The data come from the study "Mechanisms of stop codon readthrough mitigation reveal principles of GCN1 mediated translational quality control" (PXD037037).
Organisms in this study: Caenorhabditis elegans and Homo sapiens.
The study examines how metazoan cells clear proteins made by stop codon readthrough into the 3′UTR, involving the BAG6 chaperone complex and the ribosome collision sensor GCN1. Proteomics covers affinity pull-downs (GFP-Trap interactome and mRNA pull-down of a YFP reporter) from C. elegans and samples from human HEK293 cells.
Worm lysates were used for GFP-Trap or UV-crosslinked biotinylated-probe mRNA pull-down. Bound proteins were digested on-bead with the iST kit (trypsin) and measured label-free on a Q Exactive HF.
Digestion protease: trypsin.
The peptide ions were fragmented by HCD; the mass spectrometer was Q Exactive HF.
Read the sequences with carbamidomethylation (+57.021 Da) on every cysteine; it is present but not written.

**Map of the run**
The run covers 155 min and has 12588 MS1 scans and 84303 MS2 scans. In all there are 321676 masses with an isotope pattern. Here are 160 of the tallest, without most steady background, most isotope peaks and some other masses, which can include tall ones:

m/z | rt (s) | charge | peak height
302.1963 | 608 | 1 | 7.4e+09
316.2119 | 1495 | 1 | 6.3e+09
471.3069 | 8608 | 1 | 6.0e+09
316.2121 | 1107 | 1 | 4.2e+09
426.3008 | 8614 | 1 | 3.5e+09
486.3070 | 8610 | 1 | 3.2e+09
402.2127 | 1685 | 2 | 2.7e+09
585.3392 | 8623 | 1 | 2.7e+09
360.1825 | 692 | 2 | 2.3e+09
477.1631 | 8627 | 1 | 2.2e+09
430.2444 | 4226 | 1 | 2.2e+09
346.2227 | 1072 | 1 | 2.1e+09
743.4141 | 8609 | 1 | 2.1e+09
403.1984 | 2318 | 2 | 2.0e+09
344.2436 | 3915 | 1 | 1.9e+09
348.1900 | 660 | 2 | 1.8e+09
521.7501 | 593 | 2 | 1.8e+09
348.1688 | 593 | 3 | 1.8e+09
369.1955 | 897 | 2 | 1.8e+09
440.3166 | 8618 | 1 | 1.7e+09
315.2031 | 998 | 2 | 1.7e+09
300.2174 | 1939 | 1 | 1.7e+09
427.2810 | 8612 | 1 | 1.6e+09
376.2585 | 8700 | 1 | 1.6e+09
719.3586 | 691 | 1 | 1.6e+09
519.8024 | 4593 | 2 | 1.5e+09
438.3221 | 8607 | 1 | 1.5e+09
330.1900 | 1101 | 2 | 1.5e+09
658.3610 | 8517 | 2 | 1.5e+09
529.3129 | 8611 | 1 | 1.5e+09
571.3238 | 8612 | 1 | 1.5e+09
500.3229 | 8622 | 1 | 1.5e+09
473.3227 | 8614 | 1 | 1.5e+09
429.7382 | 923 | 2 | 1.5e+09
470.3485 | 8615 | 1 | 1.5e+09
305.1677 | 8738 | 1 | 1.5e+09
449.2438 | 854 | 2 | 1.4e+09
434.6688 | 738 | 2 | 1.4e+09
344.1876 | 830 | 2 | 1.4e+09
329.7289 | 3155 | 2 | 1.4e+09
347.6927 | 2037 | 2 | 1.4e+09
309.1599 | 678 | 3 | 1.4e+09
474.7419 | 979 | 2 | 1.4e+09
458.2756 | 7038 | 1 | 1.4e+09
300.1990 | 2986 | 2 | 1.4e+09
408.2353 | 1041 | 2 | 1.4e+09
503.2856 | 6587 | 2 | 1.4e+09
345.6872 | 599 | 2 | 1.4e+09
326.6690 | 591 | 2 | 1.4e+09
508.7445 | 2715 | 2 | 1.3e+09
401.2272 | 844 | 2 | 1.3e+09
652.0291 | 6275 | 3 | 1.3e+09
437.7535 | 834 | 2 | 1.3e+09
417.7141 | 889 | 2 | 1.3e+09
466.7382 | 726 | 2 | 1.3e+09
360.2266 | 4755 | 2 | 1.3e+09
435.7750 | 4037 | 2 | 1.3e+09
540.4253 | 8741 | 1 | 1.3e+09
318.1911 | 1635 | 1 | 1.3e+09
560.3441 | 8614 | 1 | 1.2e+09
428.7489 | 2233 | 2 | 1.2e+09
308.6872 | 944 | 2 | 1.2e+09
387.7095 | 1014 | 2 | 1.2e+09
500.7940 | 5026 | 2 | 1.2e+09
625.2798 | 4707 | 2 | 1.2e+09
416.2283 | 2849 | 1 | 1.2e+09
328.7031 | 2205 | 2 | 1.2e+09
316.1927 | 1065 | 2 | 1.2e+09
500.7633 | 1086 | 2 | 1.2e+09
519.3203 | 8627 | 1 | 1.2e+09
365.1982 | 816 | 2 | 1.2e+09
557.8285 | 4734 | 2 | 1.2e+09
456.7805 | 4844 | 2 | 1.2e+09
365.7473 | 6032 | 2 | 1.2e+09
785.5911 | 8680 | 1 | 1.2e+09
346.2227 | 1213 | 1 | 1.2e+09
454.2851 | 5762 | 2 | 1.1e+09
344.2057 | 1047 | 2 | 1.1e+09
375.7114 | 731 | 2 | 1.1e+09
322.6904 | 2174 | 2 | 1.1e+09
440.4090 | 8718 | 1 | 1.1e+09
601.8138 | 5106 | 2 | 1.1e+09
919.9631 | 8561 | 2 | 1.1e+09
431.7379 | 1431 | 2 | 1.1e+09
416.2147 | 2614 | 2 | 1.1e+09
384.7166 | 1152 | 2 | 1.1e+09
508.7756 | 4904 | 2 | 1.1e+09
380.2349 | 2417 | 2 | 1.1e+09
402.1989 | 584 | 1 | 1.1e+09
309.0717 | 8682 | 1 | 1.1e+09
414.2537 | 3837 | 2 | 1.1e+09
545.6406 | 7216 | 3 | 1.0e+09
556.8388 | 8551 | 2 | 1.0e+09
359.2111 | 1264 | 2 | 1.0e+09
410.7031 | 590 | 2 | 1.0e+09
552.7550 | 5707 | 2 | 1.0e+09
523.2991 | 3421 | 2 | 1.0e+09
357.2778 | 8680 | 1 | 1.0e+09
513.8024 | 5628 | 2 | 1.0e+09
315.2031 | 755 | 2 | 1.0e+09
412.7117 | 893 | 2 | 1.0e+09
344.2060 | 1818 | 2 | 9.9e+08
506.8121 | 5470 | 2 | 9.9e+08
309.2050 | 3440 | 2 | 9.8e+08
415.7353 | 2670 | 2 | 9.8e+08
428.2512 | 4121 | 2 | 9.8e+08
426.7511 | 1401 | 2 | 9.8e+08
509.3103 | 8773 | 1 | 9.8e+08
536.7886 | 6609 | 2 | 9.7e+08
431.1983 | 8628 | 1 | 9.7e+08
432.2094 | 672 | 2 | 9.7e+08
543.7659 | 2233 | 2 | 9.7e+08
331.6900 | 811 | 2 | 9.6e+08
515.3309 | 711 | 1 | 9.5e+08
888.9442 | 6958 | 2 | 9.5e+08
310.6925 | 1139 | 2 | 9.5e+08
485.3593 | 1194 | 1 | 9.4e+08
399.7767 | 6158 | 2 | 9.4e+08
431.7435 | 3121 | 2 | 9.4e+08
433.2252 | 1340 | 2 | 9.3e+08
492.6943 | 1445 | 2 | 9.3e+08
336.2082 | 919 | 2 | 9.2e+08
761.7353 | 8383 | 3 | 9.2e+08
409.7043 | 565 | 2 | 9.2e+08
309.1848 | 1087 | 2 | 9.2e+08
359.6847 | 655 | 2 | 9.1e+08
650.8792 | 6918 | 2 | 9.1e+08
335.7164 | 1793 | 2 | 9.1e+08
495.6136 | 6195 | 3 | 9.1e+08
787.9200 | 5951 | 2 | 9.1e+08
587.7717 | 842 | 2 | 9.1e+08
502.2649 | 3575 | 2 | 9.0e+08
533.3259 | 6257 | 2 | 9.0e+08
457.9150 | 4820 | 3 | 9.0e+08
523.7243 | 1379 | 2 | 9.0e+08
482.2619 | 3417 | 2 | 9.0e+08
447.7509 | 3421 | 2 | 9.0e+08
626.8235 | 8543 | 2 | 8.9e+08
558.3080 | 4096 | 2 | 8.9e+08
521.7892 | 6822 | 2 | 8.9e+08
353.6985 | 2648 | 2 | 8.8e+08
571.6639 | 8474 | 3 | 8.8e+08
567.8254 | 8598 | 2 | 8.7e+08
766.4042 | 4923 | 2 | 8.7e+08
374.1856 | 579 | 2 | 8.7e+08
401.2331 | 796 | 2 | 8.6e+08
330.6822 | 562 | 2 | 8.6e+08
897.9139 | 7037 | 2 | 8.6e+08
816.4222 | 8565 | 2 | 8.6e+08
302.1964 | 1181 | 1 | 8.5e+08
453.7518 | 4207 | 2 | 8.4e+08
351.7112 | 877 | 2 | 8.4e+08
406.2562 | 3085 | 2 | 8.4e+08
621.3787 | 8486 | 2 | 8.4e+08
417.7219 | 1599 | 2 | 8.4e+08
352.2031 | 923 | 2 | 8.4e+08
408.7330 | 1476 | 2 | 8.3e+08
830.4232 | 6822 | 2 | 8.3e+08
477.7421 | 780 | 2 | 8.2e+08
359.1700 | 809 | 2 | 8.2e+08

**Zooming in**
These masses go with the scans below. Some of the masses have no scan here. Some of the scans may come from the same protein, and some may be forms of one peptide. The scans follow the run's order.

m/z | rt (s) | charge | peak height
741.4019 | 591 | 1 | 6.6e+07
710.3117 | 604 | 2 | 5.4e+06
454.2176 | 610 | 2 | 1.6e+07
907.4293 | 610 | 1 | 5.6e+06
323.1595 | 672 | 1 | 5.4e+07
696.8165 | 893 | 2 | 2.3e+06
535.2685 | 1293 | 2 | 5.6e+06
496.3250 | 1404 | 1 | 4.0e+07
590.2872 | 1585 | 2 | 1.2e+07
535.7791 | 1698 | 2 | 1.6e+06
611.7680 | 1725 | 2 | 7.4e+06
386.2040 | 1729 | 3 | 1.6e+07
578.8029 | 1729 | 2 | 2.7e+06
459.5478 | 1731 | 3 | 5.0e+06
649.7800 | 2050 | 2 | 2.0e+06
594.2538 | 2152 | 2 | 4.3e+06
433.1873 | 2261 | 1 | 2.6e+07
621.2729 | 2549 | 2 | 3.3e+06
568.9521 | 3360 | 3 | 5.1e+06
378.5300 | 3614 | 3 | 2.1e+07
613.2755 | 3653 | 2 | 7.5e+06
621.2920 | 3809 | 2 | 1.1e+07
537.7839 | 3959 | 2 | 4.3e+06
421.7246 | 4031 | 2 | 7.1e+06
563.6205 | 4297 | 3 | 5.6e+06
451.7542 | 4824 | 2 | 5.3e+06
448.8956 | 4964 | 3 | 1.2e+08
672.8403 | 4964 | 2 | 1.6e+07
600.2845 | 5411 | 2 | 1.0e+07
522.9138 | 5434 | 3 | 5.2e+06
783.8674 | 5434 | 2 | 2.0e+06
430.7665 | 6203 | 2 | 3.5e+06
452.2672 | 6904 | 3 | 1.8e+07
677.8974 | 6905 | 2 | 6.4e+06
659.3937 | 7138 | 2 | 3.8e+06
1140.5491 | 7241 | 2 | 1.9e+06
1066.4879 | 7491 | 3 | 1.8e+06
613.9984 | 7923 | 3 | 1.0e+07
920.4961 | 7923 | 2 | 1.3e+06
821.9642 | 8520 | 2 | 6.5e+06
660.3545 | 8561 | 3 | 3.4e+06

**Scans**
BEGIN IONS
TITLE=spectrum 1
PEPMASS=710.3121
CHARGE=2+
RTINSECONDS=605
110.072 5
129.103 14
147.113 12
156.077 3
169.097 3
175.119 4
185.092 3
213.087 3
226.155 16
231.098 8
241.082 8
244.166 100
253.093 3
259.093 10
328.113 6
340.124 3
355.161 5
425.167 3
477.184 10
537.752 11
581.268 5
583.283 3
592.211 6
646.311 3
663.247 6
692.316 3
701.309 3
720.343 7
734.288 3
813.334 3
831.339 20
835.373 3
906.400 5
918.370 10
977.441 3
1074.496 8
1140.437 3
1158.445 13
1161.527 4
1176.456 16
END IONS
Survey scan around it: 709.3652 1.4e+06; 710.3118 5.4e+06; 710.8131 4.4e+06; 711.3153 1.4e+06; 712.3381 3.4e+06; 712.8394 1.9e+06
Assignments:
* 147.113 = y1
* 244.166 = y2
* 583.283 = y5
* 720.343 = y6
* 835.373 = y7
* 906.400 = y8
* 977.441 = y9
* 1074.496 = y10
* 537.752 = y10²⁺
* 1161.527 = y11
* 581.268 = y11²⁺
* 259.093 = b2
* 1176.456 = b11
* 129.103 = y1-H2O
* 226.155 = y2-H2O
* 241.082 = b2-H2O
* 328.113 = b3-H2O
* 425.167 = b4-H2O
* 1158.445 = b11-H2O
* 231.098 = a2
* 701.309 = prec-H2O²⁺
* 169.097 = internal-PA
* 185.092 = internal-SP
* 213.087 = internal-DP
* 253.093 = internal-DH
* 340.124 = internal-DHS
* 355.161 = internal-PAAD
* 477.184 = internal-DHSH
* 110.072 = immonium H
Top hit: EESPAADHSHDPK
Probability: 0.99
Source protein: J domain-containing protein (dnj-14, E5QCE7)

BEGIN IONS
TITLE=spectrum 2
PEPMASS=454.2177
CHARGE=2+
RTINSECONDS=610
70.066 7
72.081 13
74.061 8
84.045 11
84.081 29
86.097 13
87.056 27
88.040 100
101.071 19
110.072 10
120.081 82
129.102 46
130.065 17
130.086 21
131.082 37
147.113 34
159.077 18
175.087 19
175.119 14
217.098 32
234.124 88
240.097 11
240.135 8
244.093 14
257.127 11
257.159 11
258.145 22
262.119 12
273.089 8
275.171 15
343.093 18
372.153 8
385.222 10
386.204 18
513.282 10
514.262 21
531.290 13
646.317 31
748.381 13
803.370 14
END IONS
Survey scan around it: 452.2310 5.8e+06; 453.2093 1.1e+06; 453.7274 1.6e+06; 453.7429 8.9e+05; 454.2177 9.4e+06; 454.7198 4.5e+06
Assignments:
* 147.113 = y1
* 275.171 = y2
* 531.290 = y4
* 646.317 = y5
* 262.119 = b2
* 129.102 = y1-H2O
* 130.086 = y1-NH3
* 257.159 = y2-H2O
* 258.145 = y2-NH3
* 385.222 = y3-H2O
* 386.204 = y3-NH3
* 513.282 = y4-H2O
* 514.262 = y4-NH3
* 87.056 = a1
* 234.124 = a2
* 244.093 = internal-DQ
* 257.127 = internal-QQ
* 372.153 = internal-DQQ
* 84.045 = immonium Q-NH3
* 84.081 = immonium K-NH3
* 88.040 = immonium D
* 101.071 = immonium Q
* 120.081 = immonium F
Top hit: NFDQQQK
Probability: 0.99
Source protein: ABC transporter domain-containing protein (abcf-1, Q19554)

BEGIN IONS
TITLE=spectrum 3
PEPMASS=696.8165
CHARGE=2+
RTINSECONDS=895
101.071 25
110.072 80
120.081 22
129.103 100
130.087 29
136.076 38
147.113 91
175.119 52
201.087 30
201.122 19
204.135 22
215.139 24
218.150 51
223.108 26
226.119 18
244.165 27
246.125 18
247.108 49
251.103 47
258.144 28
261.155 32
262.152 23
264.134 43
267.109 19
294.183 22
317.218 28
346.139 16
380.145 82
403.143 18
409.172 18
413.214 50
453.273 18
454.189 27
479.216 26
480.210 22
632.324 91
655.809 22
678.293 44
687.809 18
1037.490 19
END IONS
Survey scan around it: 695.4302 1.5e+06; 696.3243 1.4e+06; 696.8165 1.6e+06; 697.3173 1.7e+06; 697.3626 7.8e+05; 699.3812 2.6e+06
Assignments:
* 147.113 = y1
* 413.214 = y3
* 129.103 = y1-H2O
* 130.087 = y1-NH3
* 258.144 = y2-H2O
* 346.139 = b3-NH3
* 101.071 = a1
* 264.134 = a2
* 687.809 = prec-H2O²⁺
* 110.072 = immonium H
* 136.076 = immonium Y
Top hit: QYAQDM[Oxidation]QVHEK
Probability: 0.60
Source protein: ABC transporter domain-containing protein (abcf-1, Q19554), if the peptide is right

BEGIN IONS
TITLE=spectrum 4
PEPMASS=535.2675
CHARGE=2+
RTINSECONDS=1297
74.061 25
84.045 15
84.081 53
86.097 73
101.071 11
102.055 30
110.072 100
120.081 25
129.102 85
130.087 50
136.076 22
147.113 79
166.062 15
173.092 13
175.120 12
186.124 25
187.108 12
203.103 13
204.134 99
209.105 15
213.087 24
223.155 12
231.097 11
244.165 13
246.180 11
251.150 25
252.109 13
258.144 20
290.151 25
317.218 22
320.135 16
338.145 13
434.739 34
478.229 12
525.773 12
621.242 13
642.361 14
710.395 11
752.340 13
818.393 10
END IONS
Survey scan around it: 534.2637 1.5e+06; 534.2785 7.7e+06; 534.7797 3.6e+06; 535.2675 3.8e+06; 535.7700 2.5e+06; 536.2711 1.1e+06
Assignments:
* 147.113 = y1
* 710.395 = y6
* 231.097 = b2
* 129.102 = y1-H2O
* 130.087 = y1-NH3
* 258.144 = y2-NH3
* 213.087 = b2-H2O
* 102.055 = a1
* 203.103 = a2
* 74.061 = immonium T
* 84.045 = immonium E-H2O
* 84.081 = immonium K-NH3
* 86.097 = immonium L/I
* 101.071 = immonium Q
* 110.072 = immonium H
Top hit: [Acetyl]-STENAHLQK
Probability: 0.90
Source protein: Serine/threonine-protein kinase akt-2 (akt-2, Q9XTG7)

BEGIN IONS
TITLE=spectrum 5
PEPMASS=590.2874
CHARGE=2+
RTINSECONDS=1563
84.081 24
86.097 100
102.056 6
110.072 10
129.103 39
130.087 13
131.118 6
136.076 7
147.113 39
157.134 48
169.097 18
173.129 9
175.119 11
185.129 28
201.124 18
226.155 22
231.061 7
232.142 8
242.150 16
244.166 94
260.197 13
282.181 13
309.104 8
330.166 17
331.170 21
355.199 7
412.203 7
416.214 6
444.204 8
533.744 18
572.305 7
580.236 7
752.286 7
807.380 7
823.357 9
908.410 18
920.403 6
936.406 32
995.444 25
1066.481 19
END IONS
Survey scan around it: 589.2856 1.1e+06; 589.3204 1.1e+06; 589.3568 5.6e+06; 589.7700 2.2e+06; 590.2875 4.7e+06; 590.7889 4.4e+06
Assignments: no ion series assigned
Top hit: none found

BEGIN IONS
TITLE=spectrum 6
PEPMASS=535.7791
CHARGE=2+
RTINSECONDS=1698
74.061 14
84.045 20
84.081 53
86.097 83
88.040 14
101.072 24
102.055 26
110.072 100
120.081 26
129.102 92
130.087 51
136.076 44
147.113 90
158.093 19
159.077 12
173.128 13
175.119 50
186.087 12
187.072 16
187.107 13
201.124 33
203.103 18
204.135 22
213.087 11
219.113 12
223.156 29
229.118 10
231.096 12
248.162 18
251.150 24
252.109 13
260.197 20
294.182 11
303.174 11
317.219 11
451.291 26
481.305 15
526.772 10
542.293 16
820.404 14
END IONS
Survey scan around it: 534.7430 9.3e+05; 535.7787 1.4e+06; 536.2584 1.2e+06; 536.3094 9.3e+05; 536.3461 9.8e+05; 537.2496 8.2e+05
Assignments:
* 147.113 = y1
* 248.162 = y2
* 820.404 = y8
* 251.150 = b2
* 129.102 = y1-H2O
* 130.087 = y1-NH3
* 223.156 = a2
* 526.772 = prec-H2O²⁺
* 74.061 = immonium T
* 84.045 = immonium E-H2O
* 84.081 = immonium K-NH3
* 86.097 = immonium L/I
* 88.040 = immonium D
* 102.055 = immonium E
* 110.072 = immonium H
Top hit: HLDELSAGTK
Probability: 0.90
Source protein: Uncharacterized protein ZK632.2 (ZK632.2, P34648)

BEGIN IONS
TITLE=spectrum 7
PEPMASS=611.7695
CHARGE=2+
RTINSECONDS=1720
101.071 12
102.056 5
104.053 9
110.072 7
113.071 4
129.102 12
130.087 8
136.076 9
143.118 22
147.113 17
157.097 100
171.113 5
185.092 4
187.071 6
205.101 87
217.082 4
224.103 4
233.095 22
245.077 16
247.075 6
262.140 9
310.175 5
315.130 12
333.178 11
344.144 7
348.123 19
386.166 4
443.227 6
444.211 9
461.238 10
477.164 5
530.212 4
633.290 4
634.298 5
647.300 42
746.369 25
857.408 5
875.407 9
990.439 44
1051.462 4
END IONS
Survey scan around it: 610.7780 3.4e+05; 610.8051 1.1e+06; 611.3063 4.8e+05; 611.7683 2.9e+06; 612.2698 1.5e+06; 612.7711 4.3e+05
Assignments:
* 147.113 = y1
* 262.140 = y2
* 333.178 = y3
* 461.238 = y4
* 647.300 = y6
* 746.369 = y7
* 875.407 = y8
* 990.439 = y9
* 233.095 = b2
* 348.123 = b3
* 477.164 = b4
* 129.102 = y1-H2O
* 130.087 = y1-NH3
* 443.227 = y4-H2O
* 444.211 = y4-NH3
* 857.408 = y8-H2O
* 205.101 = a2
* 157.097 = internal-VG
* 187.071 = internal-GE
* 217.082 = internal-DE-CO
* 245.077 = internal-DE
* 247.075 = internal-MD
* 315.130 = internal-GEQ
* 344.144 = internal-DEV
* 386.166 = internal-GEQA
* 101.071 = immonium Q
* 102.056 = immonium E
* 104.053 = immonium M
Top hit: TMDEVGEQADK
Probability: 0.99
Source protein: Metaxin-2 homolog (mtx-2, P34599)

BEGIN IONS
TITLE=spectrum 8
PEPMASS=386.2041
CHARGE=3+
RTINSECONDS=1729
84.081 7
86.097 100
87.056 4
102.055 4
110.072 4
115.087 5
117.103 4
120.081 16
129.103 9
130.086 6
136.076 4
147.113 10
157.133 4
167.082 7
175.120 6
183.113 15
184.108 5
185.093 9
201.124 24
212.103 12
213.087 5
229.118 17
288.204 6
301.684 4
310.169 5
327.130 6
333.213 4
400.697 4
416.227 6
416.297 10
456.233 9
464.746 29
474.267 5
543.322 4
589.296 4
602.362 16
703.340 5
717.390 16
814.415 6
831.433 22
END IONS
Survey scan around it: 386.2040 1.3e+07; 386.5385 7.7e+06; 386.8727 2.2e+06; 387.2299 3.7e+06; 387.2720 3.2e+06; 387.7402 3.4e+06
Assignments:
* 147.113 = y1
* 416.297 = y3
* 602.362 = y5
* 301.684 = y5²⁺
* 717.390 = y6
* 831.433 = y7
* 464.746 = y8²⁺
* 310.169 = y8³⁺
* 229.118 = b2
* 129.103 = y1-H2O
* 130.086 = y1-NH3
* 456.233 = y8-NH3²⁺
* 201.124 = a2
* 184.108 = internal-PN-CO
* 185.093 = internal-DP-CO
* 212.103 = internal-PN
* 213.087 = internal-DP
* 327.130 = internal-DPN
* 84.081 = immonium K-NH3
* 86.097 = immonium L/I
* 87.056 = immonium N
* 102.055 = immonium E
Top hit: IDPNDGELRK
Probability: 0.99
Source protein: ABC transporter domain-containing protein (abcf-1, Q19554)

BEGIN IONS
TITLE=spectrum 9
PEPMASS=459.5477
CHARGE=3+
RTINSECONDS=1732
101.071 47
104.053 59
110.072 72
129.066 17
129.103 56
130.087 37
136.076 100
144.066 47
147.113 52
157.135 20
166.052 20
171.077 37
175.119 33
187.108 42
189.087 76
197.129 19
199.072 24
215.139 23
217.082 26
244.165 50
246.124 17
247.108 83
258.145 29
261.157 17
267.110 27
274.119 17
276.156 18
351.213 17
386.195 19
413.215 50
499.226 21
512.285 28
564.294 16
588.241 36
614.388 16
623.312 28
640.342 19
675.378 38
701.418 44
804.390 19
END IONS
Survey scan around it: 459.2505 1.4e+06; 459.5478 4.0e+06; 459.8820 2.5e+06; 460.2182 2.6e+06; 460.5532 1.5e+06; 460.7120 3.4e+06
Assignments:
* 147.113 = y1
* 276.156 = y2
* 413.215 = y3
* 512.285 = y4
* 640.342 = y5
* 386.195 = y6²⁺
* 129.103 = y1-H2O
* 130.087 = y1-NH3
* 258.145 = y2-H2O
* 623.312 = y5-NH3
* 499.226 = y8-NH3²⁺
* 274.119 = b2-H2O
* 588.241 = b5-H2O
* 101.071 = a1
* 267.110 = internal-HE
* 104.053 = immonium M
* 110.072 = immonium H
* 136.076 = immonium Y
Top hit: QYAQDMQVHEK
Probability: 0.99
Source protein: ABC transporter domain-containing protein (abcf-1, Q19554)

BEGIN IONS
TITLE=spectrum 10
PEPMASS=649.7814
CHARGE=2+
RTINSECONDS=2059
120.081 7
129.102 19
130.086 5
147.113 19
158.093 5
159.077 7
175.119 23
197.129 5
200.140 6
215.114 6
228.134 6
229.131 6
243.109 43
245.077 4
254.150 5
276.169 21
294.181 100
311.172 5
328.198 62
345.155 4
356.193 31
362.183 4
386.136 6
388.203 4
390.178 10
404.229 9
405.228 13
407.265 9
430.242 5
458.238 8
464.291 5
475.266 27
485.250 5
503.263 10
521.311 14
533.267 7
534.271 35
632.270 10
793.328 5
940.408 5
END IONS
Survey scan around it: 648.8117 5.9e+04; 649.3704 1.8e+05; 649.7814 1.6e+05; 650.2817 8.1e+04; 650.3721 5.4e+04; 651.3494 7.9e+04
Assignments:
* 175.119 = y1
* 793.328 = y7
* 940.408 = y8
* 159.077 = b2
* 158.093 = y1-NH3
* 229.131 = y2-NH3
* 120.081 = immonium F
Top hit: SAAEFSSDEEAR
Probability: 0.90
Source protein: START domain-containing protein (tag-340, Q19819)

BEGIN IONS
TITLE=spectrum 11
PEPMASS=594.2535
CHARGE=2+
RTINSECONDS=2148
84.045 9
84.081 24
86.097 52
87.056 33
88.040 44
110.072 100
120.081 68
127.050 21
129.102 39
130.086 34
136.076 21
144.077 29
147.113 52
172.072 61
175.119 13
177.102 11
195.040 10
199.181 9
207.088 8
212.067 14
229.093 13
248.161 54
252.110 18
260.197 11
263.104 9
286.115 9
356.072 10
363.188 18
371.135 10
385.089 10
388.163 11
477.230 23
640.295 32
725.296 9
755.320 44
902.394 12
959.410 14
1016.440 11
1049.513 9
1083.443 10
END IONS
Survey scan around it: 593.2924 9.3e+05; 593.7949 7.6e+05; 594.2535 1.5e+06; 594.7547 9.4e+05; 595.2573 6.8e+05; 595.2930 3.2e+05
Assignments:
* 147.113 = y1
* 248.161 = y2
* 363.188 = y3
* 477.230 = y4
* 640.295 = y5
* 755.320 = y6
* 902.394 = y7
* 959.410 = y8
* 1016.440 = y9
* 172.072 = b2
* 229.093 = b3
* 286.115 = b4
* 129.102 = y1-H2O
* 130.086 = y1-NH3
* 212.067 = b3-NH3
* 87.056 = a1
* 144.077 = a2
* 263.104 = internal-FD
* 84.081 = immonium K-NH3
* 88.040 = immonium D
* 120.081 = immonium F
* 136.076 = immonium Y
Top hit: NGGGFDYNDTK
Probability: 0.99
Source protein: TspO/MBR family protein (tspo-1, C7FZU5)

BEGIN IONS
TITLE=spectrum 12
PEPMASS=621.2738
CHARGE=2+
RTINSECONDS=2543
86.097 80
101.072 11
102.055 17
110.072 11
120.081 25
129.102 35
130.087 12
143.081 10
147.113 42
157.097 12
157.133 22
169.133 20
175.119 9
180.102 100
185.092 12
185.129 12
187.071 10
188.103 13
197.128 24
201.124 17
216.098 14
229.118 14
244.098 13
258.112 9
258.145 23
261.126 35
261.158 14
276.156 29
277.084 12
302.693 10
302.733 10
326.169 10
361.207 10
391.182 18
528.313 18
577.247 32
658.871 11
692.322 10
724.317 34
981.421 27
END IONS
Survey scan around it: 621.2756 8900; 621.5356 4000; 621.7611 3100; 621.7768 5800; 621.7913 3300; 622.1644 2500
Assignments:
* 147.113 = y1
* 276.156 = y2
* 391.182 = y3
* 577.247 = y5
* 724.317 = y6
* 981.421 = y8
* 261.126 = b2
* 129.102 = y1-H2O
* 130.087 = y1-NH3
* 258.145 = y2-H2O
* 197.128 = b2-CH4SO
* 326.169 = b3-CH4SO
* 187.071 = internal-GE
* 277.084 = internal-M[Oxidation]E
* 86.097 = immonium L/I
* 101.072 = immonium Q
* 102.055 = immonium E
* 120.081 = immonium F
Top hit: LM[Oxidation]EQFGEDEK
Probability: 0.99
Source protein: J domain-containing protein (dnj-14, E5QCE7)

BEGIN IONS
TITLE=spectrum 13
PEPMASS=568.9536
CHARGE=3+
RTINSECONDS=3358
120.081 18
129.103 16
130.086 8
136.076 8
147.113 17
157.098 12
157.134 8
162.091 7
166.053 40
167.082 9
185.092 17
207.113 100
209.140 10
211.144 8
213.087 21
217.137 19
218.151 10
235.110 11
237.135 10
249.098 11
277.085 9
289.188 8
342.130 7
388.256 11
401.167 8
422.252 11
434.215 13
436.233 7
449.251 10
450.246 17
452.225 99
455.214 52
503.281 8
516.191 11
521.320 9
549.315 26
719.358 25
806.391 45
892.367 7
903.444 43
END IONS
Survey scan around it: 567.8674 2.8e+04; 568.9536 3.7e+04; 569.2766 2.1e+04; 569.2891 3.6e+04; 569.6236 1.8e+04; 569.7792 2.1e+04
Assignments:
* 166.053 = y1
* 450.246 = b4
* 549.315 = b5
* 277.085 = y2-NH3
* 157.134 = a2
* 422.252 = a4
* 521.320 = a5
Top hit: IAQHVPTLHPTSEQM[Oxidation]
Probability: 0.60
Source protein: Small COPII coat GTPase SAR1 (sar-1, Q23445), if the peptide is right

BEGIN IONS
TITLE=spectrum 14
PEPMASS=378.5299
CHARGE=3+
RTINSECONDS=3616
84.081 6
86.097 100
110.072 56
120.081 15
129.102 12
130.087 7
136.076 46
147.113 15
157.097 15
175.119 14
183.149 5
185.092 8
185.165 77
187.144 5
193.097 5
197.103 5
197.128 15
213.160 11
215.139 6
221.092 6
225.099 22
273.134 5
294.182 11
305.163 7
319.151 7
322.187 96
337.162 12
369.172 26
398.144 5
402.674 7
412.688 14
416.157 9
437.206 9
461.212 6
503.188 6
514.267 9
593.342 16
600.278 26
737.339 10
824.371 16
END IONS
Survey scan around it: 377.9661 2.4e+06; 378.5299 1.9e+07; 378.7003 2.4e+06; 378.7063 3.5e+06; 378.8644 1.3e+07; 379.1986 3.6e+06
Assignments:
* 175.119 = y1
* 322.187 = y2
* 600.278 = y4
* 737.339 = y5
* 369.172 = y5²⁺
* 824.371 = y6
* 412.688 = y6²⁺
* 461.212 = y7²⁺
* 213.160 = b2
* 305.163 = y2-NH3
* 185.165 = a2
* 157.097 = internal-PS-CO
* 185.092 = internal-PS
* 197.103 = internal-SH-CO
* 197.128 = internal-VP
* 225.099 = internal-SH
* 416.157 = internal-HYD
* 503.188 = internal-SHYD
* 86.097 = immonium L/I
* 110.072 = immonium H
* 120.081 = immonium F
* 136.076 = immonium Y
Top hit: LVPSHYDFR
Probability: 0.99
Source protein: COX5B-domain-containing protein (cox-5b, P90849)

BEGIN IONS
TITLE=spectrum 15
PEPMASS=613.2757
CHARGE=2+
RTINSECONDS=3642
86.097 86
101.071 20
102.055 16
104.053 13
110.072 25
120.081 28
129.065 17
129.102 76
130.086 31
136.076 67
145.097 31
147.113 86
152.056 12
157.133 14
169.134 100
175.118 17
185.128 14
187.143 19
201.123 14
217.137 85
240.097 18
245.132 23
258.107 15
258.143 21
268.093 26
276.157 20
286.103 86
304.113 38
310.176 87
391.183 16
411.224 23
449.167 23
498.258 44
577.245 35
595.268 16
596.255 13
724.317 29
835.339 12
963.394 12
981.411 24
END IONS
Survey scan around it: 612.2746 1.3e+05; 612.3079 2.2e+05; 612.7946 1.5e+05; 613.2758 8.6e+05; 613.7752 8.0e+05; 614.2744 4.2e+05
Compared with scan 12, this peptide measures about 16.00 Da lighter. The peaks in common include scan 12's y1, y2, y3, y5, y6 and y8. Moved by the same mass: that scan's b2 to 245.132.
Assignments:
* 147.113 = y1
* 276.157 = y2
* 391.183 = y3
* 577.245 = y5
* 724.317 = y6
* 981.411 = y8
* 245.132 = b2
* 129.102 = y1-H2O
* 130.086 = y1-NH3
* 258.143 = y2-H2O
* 835.339 = y7-NH3
* 963.394 = y8-H2O
* 217.137 = a2
* 449.167 = internal-FGED
* 86.097 = immonium L/I
* 101.071 = immonium Q
* 102.055 = immonium E
* 104.053 = immonium M
* 120.081 = immonium F
Top hit: LMEQFGEDEK
Probability: 0.99
Source protein: J domain-containing protein (dnj-14, E5QCE7)

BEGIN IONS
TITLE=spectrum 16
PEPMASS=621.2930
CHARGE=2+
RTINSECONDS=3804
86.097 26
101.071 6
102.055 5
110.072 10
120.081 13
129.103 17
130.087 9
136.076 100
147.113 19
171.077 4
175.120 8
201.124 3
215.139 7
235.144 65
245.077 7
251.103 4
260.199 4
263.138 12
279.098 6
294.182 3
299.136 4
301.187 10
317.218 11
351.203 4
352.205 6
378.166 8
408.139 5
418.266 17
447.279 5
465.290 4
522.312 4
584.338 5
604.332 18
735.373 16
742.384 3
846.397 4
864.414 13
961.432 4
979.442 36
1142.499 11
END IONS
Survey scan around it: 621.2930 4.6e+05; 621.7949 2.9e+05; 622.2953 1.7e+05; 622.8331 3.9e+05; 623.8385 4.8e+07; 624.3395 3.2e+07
Assignments:
* 147.113 = y1
* 260.199 = y2
* 317.218 = y3
* 418.266 = y4
* 604.332 = y6
* 735.373 = y7
* 864.414 = y8
* 979.442 = y9
* 1142.499 = y10
* 263.138 = b2
* 378.166 = b3
* 129.103 = y1-H2O
* 130.087 = y1-NH3
* 846.397 = y8-H2O
* 961.432 = y9-H2O
* 235.144 = a2
* 245.077 = internal-DE
* 251.103 = internal-YD-CO
* 279.098 = internal-YD
* 408.139 = internal-YDE
* 86.097 = immonium L/I
* 102.055 = immonium E
* 136.076 = immonium Y
Top hit: VYDEMGETGLK
Probability: 0.99
Source protein: J domain-containing protein (dnj-14, E5QCE7)

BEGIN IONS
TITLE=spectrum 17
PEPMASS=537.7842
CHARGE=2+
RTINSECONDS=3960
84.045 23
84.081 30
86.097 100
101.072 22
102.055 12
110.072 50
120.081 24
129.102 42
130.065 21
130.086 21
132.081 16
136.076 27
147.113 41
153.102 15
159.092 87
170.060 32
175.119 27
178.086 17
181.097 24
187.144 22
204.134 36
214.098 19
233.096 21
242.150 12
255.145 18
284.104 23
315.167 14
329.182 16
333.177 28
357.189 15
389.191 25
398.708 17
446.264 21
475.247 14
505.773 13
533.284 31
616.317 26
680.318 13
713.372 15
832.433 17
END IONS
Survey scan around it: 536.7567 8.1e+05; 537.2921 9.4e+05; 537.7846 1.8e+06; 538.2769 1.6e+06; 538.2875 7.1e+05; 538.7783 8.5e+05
Assignments:
* 147.113 = y1
* 204.134 = y2
* 333.177 = y3
* 446.264 = y4
* 129.102 = y1-H2O
* 130.086 = y1-NH3
* 315.167 = y3-H2O
* 284.104 = b2-NH3
* 329.182 = internal-TQV
* 84.045 = immonium E-H2O
* 84.081 = immonium K-NH3
* 86.097 = immonium L/I
* 101.072 = immonium Q
* 102.055 = immonium E
* 159.092 = immonium W
Top hit: WNTQVIEGK
Probability: 0.99
Source protein: START domain-containing protein (tag-340, Q19819)

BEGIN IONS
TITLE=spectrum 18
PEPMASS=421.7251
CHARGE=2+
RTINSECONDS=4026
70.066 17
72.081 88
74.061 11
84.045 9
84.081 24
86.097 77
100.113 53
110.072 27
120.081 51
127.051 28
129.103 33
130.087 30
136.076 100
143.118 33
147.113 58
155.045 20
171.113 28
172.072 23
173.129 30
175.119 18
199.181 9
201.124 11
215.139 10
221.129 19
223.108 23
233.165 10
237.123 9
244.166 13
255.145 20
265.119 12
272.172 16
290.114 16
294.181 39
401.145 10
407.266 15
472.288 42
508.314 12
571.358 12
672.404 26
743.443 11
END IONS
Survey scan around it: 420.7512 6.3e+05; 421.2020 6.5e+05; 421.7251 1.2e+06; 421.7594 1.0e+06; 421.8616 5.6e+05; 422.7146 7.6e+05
Assignments:
* 147.113 = y1
* 294.181 = y2
* 407.266 = y3
* 508.314 = y4
* 172.072 = b2
* 129.103 = y1-H2O
* 130.087 = y1-NH3
* 155.045 = b2-NH3
* 74.061 = immonium T
* 84.081 = immonium K-NH3
* 86.097 = immonium L/I
* 120.081 = immonium F
* 136.076 = immonium Y
Top hit: GNYTLFK
Probability: 0.85
Source protein: ABC transporter domain-containing protein (abcf-1, Q19554)
Further peaks fit a co-eluting peptide: VATVSLPR, charge 2, m/z 421.76; its peaks: b2 171.113, y1 175.119, y2 272.172, y4 472.288, y5 571.358, y6 672.404, y7 743.443

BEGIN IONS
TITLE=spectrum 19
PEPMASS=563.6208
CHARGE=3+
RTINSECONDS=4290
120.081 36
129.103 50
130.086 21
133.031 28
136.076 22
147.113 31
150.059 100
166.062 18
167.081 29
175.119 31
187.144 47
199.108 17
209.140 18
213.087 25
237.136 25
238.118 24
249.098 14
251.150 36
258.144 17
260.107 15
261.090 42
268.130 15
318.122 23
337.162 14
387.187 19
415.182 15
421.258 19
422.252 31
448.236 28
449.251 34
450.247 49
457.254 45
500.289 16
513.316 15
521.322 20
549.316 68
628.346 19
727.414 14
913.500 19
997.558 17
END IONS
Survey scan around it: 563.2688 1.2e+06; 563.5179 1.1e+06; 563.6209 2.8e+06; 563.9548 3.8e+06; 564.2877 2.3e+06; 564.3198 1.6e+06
Assignments:
* 150.059 = y1
* 415.182 = y7²⁺
* 450.247 = b4
* 549.316 = b5
* 997.558 = b9
* 260.107 = y2-H2O
* 261.090 = y2-NH3
* 422.252 = a4
* 521.322 = a5
* 337.162 = internal-AQH
* 449.251 = internal-PTLH
Top hit: IAQHVPTLHPTSEQM
Probability: 0.90
Source protein: Small COPII coat GTPase SAR1 (sar-1, Q23445)

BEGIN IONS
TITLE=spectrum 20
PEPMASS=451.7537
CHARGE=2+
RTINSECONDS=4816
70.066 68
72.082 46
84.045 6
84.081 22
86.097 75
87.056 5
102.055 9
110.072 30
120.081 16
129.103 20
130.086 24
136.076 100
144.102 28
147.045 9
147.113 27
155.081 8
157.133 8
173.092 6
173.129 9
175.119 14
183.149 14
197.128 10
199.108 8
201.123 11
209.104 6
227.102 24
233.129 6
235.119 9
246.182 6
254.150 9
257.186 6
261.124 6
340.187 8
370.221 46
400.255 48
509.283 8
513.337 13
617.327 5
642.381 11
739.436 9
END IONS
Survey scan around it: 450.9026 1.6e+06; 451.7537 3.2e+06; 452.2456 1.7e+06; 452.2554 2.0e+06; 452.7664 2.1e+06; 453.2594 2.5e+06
Assignments:
* 147.113 = y1
* 246.182 = y2
* 400.255 = y4
* 513.337 = y5
* 642.381 = y6
* 739.436 = y7
* 370.221 = y7²⁺
* 261.124 = b2
* 129.103 = y1-H2O
* 130.086 = y1-NH3
* 233.129 = a2
* 155.081 = internal-PG
* 199.108 = internal-PE-CO
* 227.102 = internal-PE
* 254.150 = internal-PGV
* 340.187 = internal-PEI
* 70.066 = immonium P
* 72.082 = immonium V
* 84.045 = immonium E-H2O
* 84.081 = immonium K-NH3
* 86.097 = immonium L/I
* 102.055 = immonium E
* 136.076 = immonium Y
Top hit: YPEIPGVK
Probability: 0.99
Source protein: Thioredoxin reductase 1 (trxr-1, Q17745)

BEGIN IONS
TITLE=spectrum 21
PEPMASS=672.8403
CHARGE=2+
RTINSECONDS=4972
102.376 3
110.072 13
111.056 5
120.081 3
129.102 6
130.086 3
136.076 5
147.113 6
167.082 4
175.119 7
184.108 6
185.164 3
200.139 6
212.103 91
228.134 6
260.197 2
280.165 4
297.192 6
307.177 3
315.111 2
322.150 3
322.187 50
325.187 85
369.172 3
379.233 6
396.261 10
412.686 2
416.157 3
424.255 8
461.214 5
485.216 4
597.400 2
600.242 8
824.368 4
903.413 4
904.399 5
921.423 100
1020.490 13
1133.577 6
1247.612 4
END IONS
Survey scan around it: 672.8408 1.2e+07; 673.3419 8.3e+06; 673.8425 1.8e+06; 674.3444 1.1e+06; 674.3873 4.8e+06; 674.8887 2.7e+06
Against scan 14, this peptide measures about 211.10 Da heavier. The peaks in common include that scan's y1, y2, y5²⁺, y6, y6²⁺ and y7²⁺. Shifted by that mass: that scan's b2 to 424.255 (b4 here).
Assignments:
* 175.119 = y1
* 322.187 = y2
* 369.172 = y5²⁺
* 824.368 = y6
* 412.686 = y6²⁺
* 921.423 = y7
* 461.214 = y7²⁺
* 1020.490 = y8
* 1133.577 = y9
* 1247.612 = y10
* 212.103 = b2
* 325.187 = b3
* 424.255 = b4
* 903.413 = y7-H2O
* 904.399 = y7-NH3
* 307.177 = b3-H2O
* 184.108 = a2
* 297.192 = a3
* 396.261 = a4
* 200.139 = internal-NL-CO
* 228.134 = internal-NL
* 322.150 = internal-PSH
* 416.157 = internal-HYD
* 485.216 = internal-PSHY
* 600.242 = internal-PSHYD
* 110.072 = immonium H
* 120.081 = immonium F
* 136.076 = immonium Y
Top hit: PNLVPSHYDFR
Probability: 0.99
Source protein: COX5B-domain-containing protein (cox-5b, P90849)

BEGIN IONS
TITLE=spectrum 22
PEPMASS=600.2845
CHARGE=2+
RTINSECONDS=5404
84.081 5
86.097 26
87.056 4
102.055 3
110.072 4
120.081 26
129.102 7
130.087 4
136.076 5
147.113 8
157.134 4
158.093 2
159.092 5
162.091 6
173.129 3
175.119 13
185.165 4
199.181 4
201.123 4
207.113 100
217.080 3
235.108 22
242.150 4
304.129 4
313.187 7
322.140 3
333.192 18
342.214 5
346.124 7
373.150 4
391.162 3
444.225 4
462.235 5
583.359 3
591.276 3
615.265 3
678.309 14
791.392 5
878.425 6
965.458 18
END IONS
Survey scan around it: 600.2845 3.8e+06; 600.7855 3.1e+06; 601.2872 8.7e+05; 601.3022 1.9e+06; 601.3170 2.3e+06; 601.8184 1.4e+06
Assignments:
* 147.113 = y1
* 333.192 = y2
* 462.235 = y3
* 591.276 = y4
* 678.309 = y5
* 791.392 = y6
* 878.425 = y7
* 965.458 = y8
* 235.108 = b2
* 322.140 = b3
* 129.102 = y1-H2O
* 130.087 = y1-NH3
* 444.225 = y3-H2O
* 304.129 = b3-H2O
* 391.162 = b4-H2O
* 207.113 = a2
* 173.129 = internal-SI-CO
* 201.123 = internal-SI
* 217.080 = internal-SE
* 346.124 = internal-SEE
* 84.081 = immonium K-NH3
* 86.097 = immonium L/I
* 102.055 = immonium E
* 120.081 = immonium F
* 159.092 = immonium W
Top hit: SFSSISEEWK
Probability: 0.99
Source protein: UPF0375 protein Y45F10C.4 (Y45F10C.4, O45944)

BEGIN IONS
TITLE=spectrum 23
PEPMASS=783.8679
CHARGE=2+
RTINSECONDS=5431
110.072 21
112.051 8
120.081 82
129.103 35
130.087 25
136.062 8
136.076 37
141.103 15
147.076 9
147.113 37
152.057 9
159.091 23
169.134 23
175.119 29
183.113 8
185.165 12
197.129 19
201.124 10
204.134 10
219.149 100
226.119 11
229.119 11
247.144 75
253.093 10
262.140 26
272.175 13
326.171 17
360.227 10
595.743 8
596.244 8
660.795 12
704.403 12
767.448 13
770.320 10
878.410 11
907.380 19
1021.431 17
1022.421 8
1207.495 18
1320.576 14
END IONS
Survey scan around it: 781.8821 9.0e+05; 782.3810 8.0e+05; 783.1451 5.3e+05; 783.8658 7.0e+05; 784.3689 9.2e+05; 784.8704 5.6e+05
Assignments:
* 147.113 = y1
* 262.140 = y2
* 770.320 = y6
* 907.380 = y7
* 1021.431 = y8
* 1207.495 = y9
* 1320.576 = y10
* 660.795 = y10²⁺
* 247.144 = b2
* 360.227 = b3
* 129.103 = y1-H2O
* 130.087 = y1-NH3
* 595.743 = y9-NH3²⁺
* 219.149 = a2
* 253.093 = internal-HD
* 110.072 = immonium H
* 120.081 = immonium F
* 136.076 = immonium Y
* 159.091 = immonium W
* 596.244 = y9-NH3²⁺ 13C
Top hit: FVLWNHDETYDK
Probability: 0.99
Source protein: Metaxin-2 homolog (mtx-2, P34599)

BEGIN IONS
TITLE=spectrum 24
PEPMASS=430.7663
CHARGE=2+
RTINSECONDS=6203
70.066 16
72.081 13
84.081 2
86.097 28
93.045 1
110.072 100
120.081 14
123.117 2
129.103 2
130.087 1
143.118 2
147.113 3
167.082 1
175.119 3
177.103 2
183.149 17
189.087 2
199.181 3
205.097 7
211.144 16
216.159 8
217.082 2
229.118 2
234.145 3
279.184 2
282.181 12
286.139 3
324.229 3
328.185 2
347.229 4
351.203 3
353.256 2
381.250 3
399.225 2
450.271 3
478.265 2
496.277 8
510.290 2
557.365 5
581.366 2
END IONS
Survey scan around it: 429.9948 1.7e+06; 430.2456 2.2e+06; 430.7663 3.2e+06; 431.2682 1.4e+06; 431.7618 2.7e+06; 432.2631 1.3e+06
Assignments:
* 147.113 = y1
* 234.145 = y2
* 347.229 = y3
* 557.365 = y5
* 279.184 = y5²⁺
* 205.097 = b2
* 129.103 = y1-H2O
* 130.087 = y1-NH3
* 177.103 = a2
* 324.229 = internal-PII
* 70.066 = immonium P
* 72.081 = immonium V
* 84.081 = immonium K-NH3
* 86.097 = immonium L/I
* 120.081 = immonium F
Top hit: FGVPIISK
Probability: 0.90
Runners-up: FGVPILSK - 0.05
Mass alone cannot separate the I and L versions.
Source protein: Catechol O-methyltransferase domain-containing protein 1 (comt-3, Q965W3)

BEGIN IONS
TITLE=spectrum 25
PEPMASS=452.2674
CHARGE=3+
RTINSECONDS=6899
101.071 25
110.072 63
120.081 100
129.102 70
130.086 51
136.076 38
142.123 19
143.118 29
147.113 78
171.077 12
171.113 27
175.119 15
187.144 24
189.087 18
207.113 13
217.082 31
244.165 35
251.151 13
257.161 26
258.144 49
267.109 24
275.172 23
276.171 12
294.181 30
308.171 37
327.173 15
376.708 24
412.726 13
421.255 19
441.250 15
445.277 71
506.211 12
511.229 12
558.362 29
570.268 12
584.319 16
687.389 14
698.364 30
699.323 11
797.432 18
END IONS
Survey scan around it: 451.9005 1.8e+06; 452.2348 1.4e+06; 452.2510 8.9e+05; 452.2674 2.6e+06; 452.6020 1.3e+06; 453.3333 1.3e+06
Assignments:
* 147.113 = y1
* 275.172 = y2
* 445.277 = y4
* 558.362 = y5
* 171.113 = b2
* 308.171 = b3
* 421.255 = b4
* 584.319 = b5
* 698.364 = b6
* 797.432 = b7
* 129.102 = y1-H2O
* 130.086 = y1-NH3
* 257.161 = y2-H2O
* 258.144 = y2-NH3
* 143.118 = a2
* 251.151 = internal-LH
* 101.071 = immonium Q
* 110.072 = immonium H
* 136.076 = immonium Y
Top hit: GLHLYNVLGIQK
Probability: 0.99
Source protein: J domain-containing protein (dnj-14, E5QCE7)

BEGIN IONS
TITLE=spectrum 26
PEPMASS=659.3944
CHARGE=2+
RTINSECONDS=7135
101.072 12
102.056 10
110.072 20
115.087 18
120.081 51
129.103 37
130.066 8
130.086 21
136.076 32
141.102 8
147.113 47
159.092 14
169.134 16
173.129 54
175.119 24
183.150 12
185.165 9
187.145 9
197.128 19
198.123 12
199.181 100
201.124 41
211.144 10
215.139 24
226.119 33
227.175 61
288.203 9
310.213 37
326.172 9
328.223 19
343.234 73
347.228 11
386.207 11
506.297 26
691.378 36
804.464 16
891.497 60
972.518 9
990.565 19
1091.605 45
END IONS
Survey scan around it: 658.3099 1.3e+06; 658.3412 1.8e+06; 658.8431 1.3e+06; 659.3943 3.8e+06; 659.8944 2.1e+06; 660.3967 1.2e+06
Assignments:
* 147.113 = y1
* 343.234 = y3
* 506.297 = y4
* 691.378 = y6
* 804.464 = y7
* 891.497 = y8
* 990.565 = y9
* 1091.605 = y10
* 227.175 = b2
* 328.223 = b3
* 129.103 = y1-H2O
* 130.086 = y1-NH3
* 310.213 = b3-H2O
* 199.181 = a2
* 169.134 = internal-PV-CO
* 173.129 = internal-TV-CO
* 187.145 = internal-LT-CO
* 197.128 = internal-PV
* 201.124 = internal-TV
* 215.139 = internal-LT
* 101.072 = immonium Q
* 136.076 = immonium Y
Top hit: ILTVSLGQYPVK
Probability: 0.99
Source protein: TransThyretin-Related family domain (CELE_K04F1.9, Q9TXL3)

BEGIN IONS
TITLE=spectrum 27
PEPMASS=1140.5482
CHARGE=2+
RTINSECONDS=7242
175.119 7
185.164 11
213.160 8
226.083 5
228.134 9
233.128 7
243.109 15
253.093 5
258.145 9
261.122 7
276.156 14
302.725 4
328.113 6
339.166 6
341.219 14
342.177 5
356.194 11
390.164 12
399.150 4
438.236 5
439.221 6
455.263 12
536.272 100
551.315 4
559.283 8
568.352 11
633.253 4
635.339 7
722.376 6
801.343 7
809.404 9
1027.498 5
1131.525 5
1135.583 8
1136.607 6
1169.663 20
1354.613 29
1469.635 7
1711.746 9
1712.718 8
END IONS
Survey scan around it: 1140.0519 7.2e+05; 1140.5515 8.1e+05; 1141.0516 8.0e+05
Assignments:
* 276.156 = y2
* 439.221 = y3
* 536.272 = y4
* 635.339 = y5
* 722.376 = y6
* 809.404 = y7
* 1027.498 = y9
* 1354.613 = y12
* 1469.635 = y13
* 1711.746 = y16
* 213.160 = b2
* 341.219 = b3
* 455.263 = b4
* 568.352 = b5
* 258.145 = y2-H2O
* 438.236 = b4-NH3
* 551.315 = b5-NH3
* 185.164 = a2
* 1131.525 = prec-NH3²⁺
* 228.134 = internal-VQ
* 233.128 = internal-PY-CO
* 243.109 = internal-QN
* 261.122 = internal-PY
* 328.113 = internal-DPD
* 342.177 = internal-VQN
* 356.194 = internal-QNL
* 390.164 = internal-PYE
* 399.150 = internal-ADPD
* 633.253 = internal-PDDAFS
Top hit: LVQNLGNADPDDAFSSVPYEK at M+1
Probability: 0.99
Source protein: Aminopeptidase ltah-1.1 (ltah-1.1, G5EFT4)

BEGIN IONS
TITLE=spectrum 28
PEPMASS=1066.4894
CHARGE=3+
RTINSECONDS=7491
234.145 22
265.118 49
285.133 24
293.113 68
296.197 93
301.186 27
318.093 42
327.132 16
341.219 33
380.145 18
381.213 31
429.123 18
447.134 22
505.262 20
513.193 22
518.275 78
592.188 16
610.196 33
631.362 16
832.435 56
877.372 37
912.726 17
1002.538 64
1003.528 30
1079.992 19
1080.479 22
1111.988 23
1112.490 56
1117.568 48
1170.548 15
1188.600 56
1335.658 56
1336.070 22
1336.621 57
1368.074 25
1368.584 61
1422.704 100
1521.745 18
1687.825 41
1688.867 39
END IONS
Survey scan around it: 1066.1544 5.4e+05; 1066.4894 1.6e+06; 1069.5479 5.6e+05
Assignments:
* 505.262 = y4
* 877.372 = y7
* 1111.988 = y18²⁺
* 1368.074 = y23²⁺
* 1079.992 = y18-CH4SO²⁺
* 296.197 = b3-H2O
* 832.435 = b15-H2O²⁺
* 1112.490 = y18²⁺ 13C
* 1368.584 = y23²⁺ 13C
Top hit: ITVFPANDDPLNRVEQCTM[Oxidation]TPCDQTEK at M+2
Probability: 0.45
Runners-up: ITVFPANDDPLN[Deamidated]RVEQCTM[Oxidation]TPCDQTEK at M+1 - 0.05
A deamidated peptide is hard to tell from a heavier isotope of the unmodified one.
Source protein: UPF0375 protein Y45F10C.4 (Y45F10C.4, O45944), if the peptide is right

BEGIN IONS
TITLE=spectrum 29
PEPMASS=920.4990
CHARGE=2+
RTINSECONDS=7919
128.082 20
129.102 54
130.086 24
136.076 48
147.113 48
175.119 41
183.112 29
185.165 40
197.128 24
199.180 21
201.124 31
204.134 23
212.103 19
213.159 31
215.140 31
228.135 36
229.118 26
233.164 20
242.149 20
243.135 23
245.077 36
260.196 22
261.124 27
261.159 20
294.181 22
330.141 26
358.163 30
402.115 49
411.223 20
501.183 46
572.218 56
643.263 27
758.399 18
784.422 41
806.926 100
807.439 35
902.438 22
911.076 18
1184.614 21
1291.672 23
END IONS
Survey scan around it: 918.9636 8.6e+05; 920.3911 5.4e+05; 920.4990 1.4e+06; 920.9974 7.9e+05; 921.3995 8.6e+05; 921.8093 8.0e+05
Assignments:
* 147.113 = y1
* 204.134 = y2
* 758.399 = y14²⁺
* 806.926 = y15²⁺
* 228.135 = b2
* 129.102 = y1-H2O
* 130.086 = y1-NH3
* 294.181 = internal-PPV
* 136.076 = immonium Y
Top hit: LNPPVLGLHDVNFGYGK
Probability: 0.90
Source protein: ABC transporter domain-containing protein (abcf-1, Q19554)

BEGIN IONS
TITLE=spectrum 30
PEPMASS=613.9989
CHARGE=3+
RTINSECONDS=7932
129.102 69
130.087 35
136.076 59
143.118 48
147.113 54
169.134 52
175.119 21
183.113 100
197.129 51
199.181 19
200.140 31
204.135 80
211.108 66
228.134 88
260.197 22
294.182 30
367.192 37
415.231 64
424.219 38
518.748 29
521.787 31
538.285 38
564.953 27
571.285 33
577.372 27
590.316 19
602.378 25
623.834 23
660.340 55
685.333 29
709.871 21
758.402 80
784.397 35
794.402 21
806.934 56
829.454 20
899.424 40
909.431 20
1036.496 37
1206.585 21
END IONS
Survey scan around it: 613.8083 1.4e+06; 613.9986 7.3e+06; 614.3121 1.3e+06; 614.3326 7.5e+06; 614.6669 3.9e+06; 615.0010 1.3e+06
Same neutral mass as scan 29, in a different charge state and at about the same time. The peaks in common include that scan's b2, y1, y2, y14²⁺ and y15²⁺.
Assignments:
* 147.113 = y1
* 204.135 = y2
* 367.192 = y3
* 424.219 = y4
* 571.285 = y5
* 685.333 = y6
* 784.397 = y7
* 899.424 = y8
* 1036.496 = y9
* 518.748 = y9²⁺
* 1206.585 = y11
* 660.340 = y12²⁺
* 709.871 = y13²⁺
* 758.402 = y14²⁺
* 806.934 = y15²⁺
* 538.285 = y15³⁺
* 228.134 = b2
* 129.102 = y1-H2O
* 130.087 = y1-NH3
* 211.108 = b2-NH3
* 200.140 = a2
* 169.134 = internal-PV-CO
* 197.129 = internal-PV
* 294.182 = internal-PPV
* 577.372 = internal-PPVLGL
* 136.076 = immonium Y
Top hit: LNPPVLGLHDVNFGYGK
Probability: 0.99
Source protein: ABC transporter domain-containing protein (abcf-1, Q19554)

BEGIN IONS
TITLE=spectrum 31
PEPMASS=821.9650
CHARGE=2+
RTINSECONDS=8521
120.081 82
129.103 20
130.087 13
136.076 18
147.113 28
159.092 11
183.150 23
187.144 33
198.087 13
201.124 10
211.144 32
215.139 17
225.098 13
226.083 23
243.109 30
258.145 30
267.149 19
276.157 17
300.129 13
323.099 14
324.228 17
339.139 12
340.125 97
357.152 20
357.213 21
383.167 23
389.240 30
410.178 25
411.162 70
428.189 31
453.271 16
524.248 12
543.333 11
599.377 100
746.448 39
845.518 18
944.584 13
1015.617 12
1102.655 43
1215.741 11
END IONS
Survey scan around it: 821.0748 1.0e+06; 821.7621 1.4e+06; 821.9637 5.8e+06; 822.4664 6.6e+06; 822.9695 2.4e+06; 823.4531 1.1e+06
Assignments:
* 147.113 = y1
* 276.157 = y2
* 389.240 = y3
* 599.377 = y5
* 746.448 = y6
* 845.518 = y7
* 944.584 = y8
* 1015.617 = y9
* 1102.655 = y10
* 1215.741 = y11
* 243.109 = b2
* 357.152 = b3
* 428.189 = b4
* 129.103 = y1-H2O
* 130.087 = y1-NH3
* 258.145 = y2-H2O
* 225.098 = b2-H2O
* 226.083 = b2-NH3
* 339.139 = b3-H2O
* 340.125 = b3-NH3
* 410.178 = b4-H2O
* 411.162 = b4-NH3
* 524.248 = b5-NH3
* 183.150 = internal-PI-CO
* 201.124 = internal-IS
* 211.144 = internal-PI
* 300.129 = internal-NNA
* 324.228 = internal-PII
* 357.213 = internal-SAVV
* 453.271 = internal-PIIE
* 120.081 = immonium F
Top hit: QNNAISAVVFPIIEK
Probability: 0.99
Source protein: L-dopachrome isomerase (mif-1, Q9U228)

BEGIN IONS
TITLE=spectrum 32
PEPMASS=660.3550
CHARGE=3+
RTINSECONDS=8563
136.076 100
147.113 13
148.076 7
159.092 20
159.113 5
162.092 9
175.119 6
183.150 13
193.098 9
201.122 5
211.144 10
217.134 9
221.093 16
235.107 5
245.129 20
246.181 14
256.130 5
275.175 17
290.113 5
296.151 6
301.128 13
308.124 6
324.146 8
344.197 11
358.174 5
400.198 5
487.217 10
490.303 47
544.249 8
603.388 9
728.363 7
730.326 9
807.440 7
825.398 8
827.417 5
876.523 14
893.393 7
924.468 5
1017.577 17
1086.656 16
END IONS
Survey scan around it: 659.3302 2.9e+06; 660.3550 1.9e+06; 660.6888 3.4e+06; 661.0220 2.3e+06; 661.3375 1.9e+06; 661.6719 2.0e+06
Assignments:
* 147.113 = y1
* 246.181 = y2
* 490.303 = y4
* 603.388 = y5
* 876.523 = y8
* 1086.656 = y10
* 221.093 = b2
* 308.124 = b3
* 893.393 = b7
* 290.113 = b3-H2O
* 193.098 = a2
* 183.150 = internal-PL-CO
* 201.122 = internal-LS
* 211.144 = internal-PL
* 217.134 = internal-PF-CO
* 245.129 = internal-PF
* 296.151 = internal-HW-CO
* 301.128 = internal-YH
* 324.146 = internal-HW
* 344.197 = internal-PFV
* 400.198 = internal-VYH
* 136.076 = immonium Y
* 159.092 = immonium W
Top hit: YGSVYHWPLSSVLPFVK
Probability: 0.99
Source protein: Metaxin-2 homolog (mtx-2, P34599)

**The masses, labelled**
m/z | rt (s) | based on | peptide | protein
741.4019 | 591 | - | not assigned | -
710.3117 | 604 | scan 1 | EESPAADHSHDPK | dnj-14
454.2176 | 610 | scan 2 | NFDQQQK | abcf-1
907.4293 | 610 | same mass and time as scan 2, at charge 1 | NFDQQQK | abcf-1
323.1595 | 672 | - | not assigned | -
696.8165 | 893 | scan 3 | QYAQDM[Oxidation]QVHEK (uncertain) | abcf-1, if the peptide is right
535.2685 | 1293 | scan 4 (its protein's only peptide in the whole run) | [Acetyl]-STENAHLQK | akt-2 (rests on one peptide)
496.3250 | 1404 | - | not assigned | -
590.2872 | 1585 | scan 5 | not assigned | -
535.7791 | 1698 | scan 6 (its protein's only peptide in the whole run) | HLDELSAGTK | ZK632.2 (rests on one peptide)
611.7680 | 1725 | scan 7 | TMDEVGEQADK | mtx-2
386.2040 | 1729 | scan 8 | IDPNDGELRK | abcf-1
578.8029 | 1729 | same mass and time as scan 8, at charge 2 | IDPNDGELRK | abcf-1
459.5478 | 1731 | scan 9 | QYAQDMQVHEK | abcf-1
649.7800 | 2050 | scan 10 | SAAEFSSDEEAR | tag-340
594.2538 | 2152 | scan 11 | NGGGFDYNDTK | tspo-1
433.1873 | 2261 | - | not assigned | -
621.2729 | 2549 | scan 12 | LM[Oxidation]EQFGEDEK | dnj-14
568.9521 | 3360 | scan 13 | IAQHVPTLHPTSEQM[Oxidation] (uncertain) | sar-1, if the peptide is right
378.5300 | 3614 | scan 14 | LVPSHYDFR | cox-5b
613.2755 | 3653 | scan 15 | LMEQFGEDEK | dnj-14
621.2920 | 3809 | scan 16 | VYDEMGETGLK | dnj-14
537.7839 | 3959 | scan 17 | WNTQVIEGK | tag-340
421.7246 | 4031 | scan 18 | GNYTLFK | abcf-1
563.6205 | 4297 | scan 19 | IAQHVPTLHPTSEQM | sar-1
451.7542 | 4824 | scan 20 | YPEIPGVK | trxr-1
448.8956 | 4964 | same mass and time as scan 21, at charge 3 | PNLVPSHYDFR | cox-5b
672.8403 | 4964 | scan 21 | PNLVPSHYDFR | cox-5b
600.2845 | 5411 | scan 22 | SFSSISEEWK | Y45F10C.4
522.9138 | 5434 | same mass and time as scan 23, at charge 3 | FVLWNHDETYDK | mtx-2
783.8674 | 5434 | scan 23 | FVLWNHDETYDK | mtx-2
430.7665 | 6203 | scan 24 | FGVPIISK | comt-3
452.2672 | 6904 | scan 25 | GLHLYNVLGIQK | dnj-14
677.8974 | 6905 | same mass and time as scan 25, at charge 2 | GLHLYNVLGIQK | dnj-14
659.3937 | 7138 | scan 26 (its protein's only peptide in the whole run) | ILTVSLGQYPVK | TransThyretin-Related family domain (Q9TXL3) (rests on one peptide)
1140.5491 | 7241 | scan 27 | LVQNLGNADPDDAFSSVPYEK at M+1 | ltah-1.1
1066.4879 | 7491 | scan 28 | ITVFPANDDPLNRVEQCTM[Oxidation]TPCDQTEK at M+2 (only a guess) | Y45F10C.4, if the peptide is right
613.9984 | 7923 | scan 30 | LNPPVLGLHDVNFGYGK | abcf-1
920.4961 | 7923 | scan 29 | LNPPVLGLHDVNFGYGK | abcf-1
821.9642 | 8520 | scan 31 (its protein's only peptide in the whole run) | QNNAISAVVFPIIEK | mif-1 (rests on one peptide)
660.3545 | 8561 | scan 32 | YGSVYHWPLSSVLPFVK | mtx-2

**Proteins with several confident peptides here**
- Scans 1, 12, 15, 16 and 25: 4 peptides of J domain-containing protein (dnj-14, E5QCE7). These scans cover residues 22-34, 36-47 and 99-119 of its 217 residues.
- Scans 2, 8, 9, 18, 29 and 30: 5 peptides of ABC transporter domain-containing protein (abcf-1, Q19554). These scans cover residues 307-313, 315-332, 400-416 and 454-463 of its 622 residues. Scan 3 may belong here too.
- Scans 7, 23 and 32: 3 peptides of Metaxin-2 homolog (mtx-2, P34599). These scans cover residues 132-143, 149-165 and 182-192 of its 230 residues.
- Scans 10 and 17: 2 peptides of START domain-containing protein (tag-340, Q19819). These scans cover residues 219-230 and 309-317 of its 447 residues.
- Scans 14 and 21: 2 peptides of COX5B-domain-containing protein (cox-5b, P90849). These scans cover residues 80-90 of its 132 residues.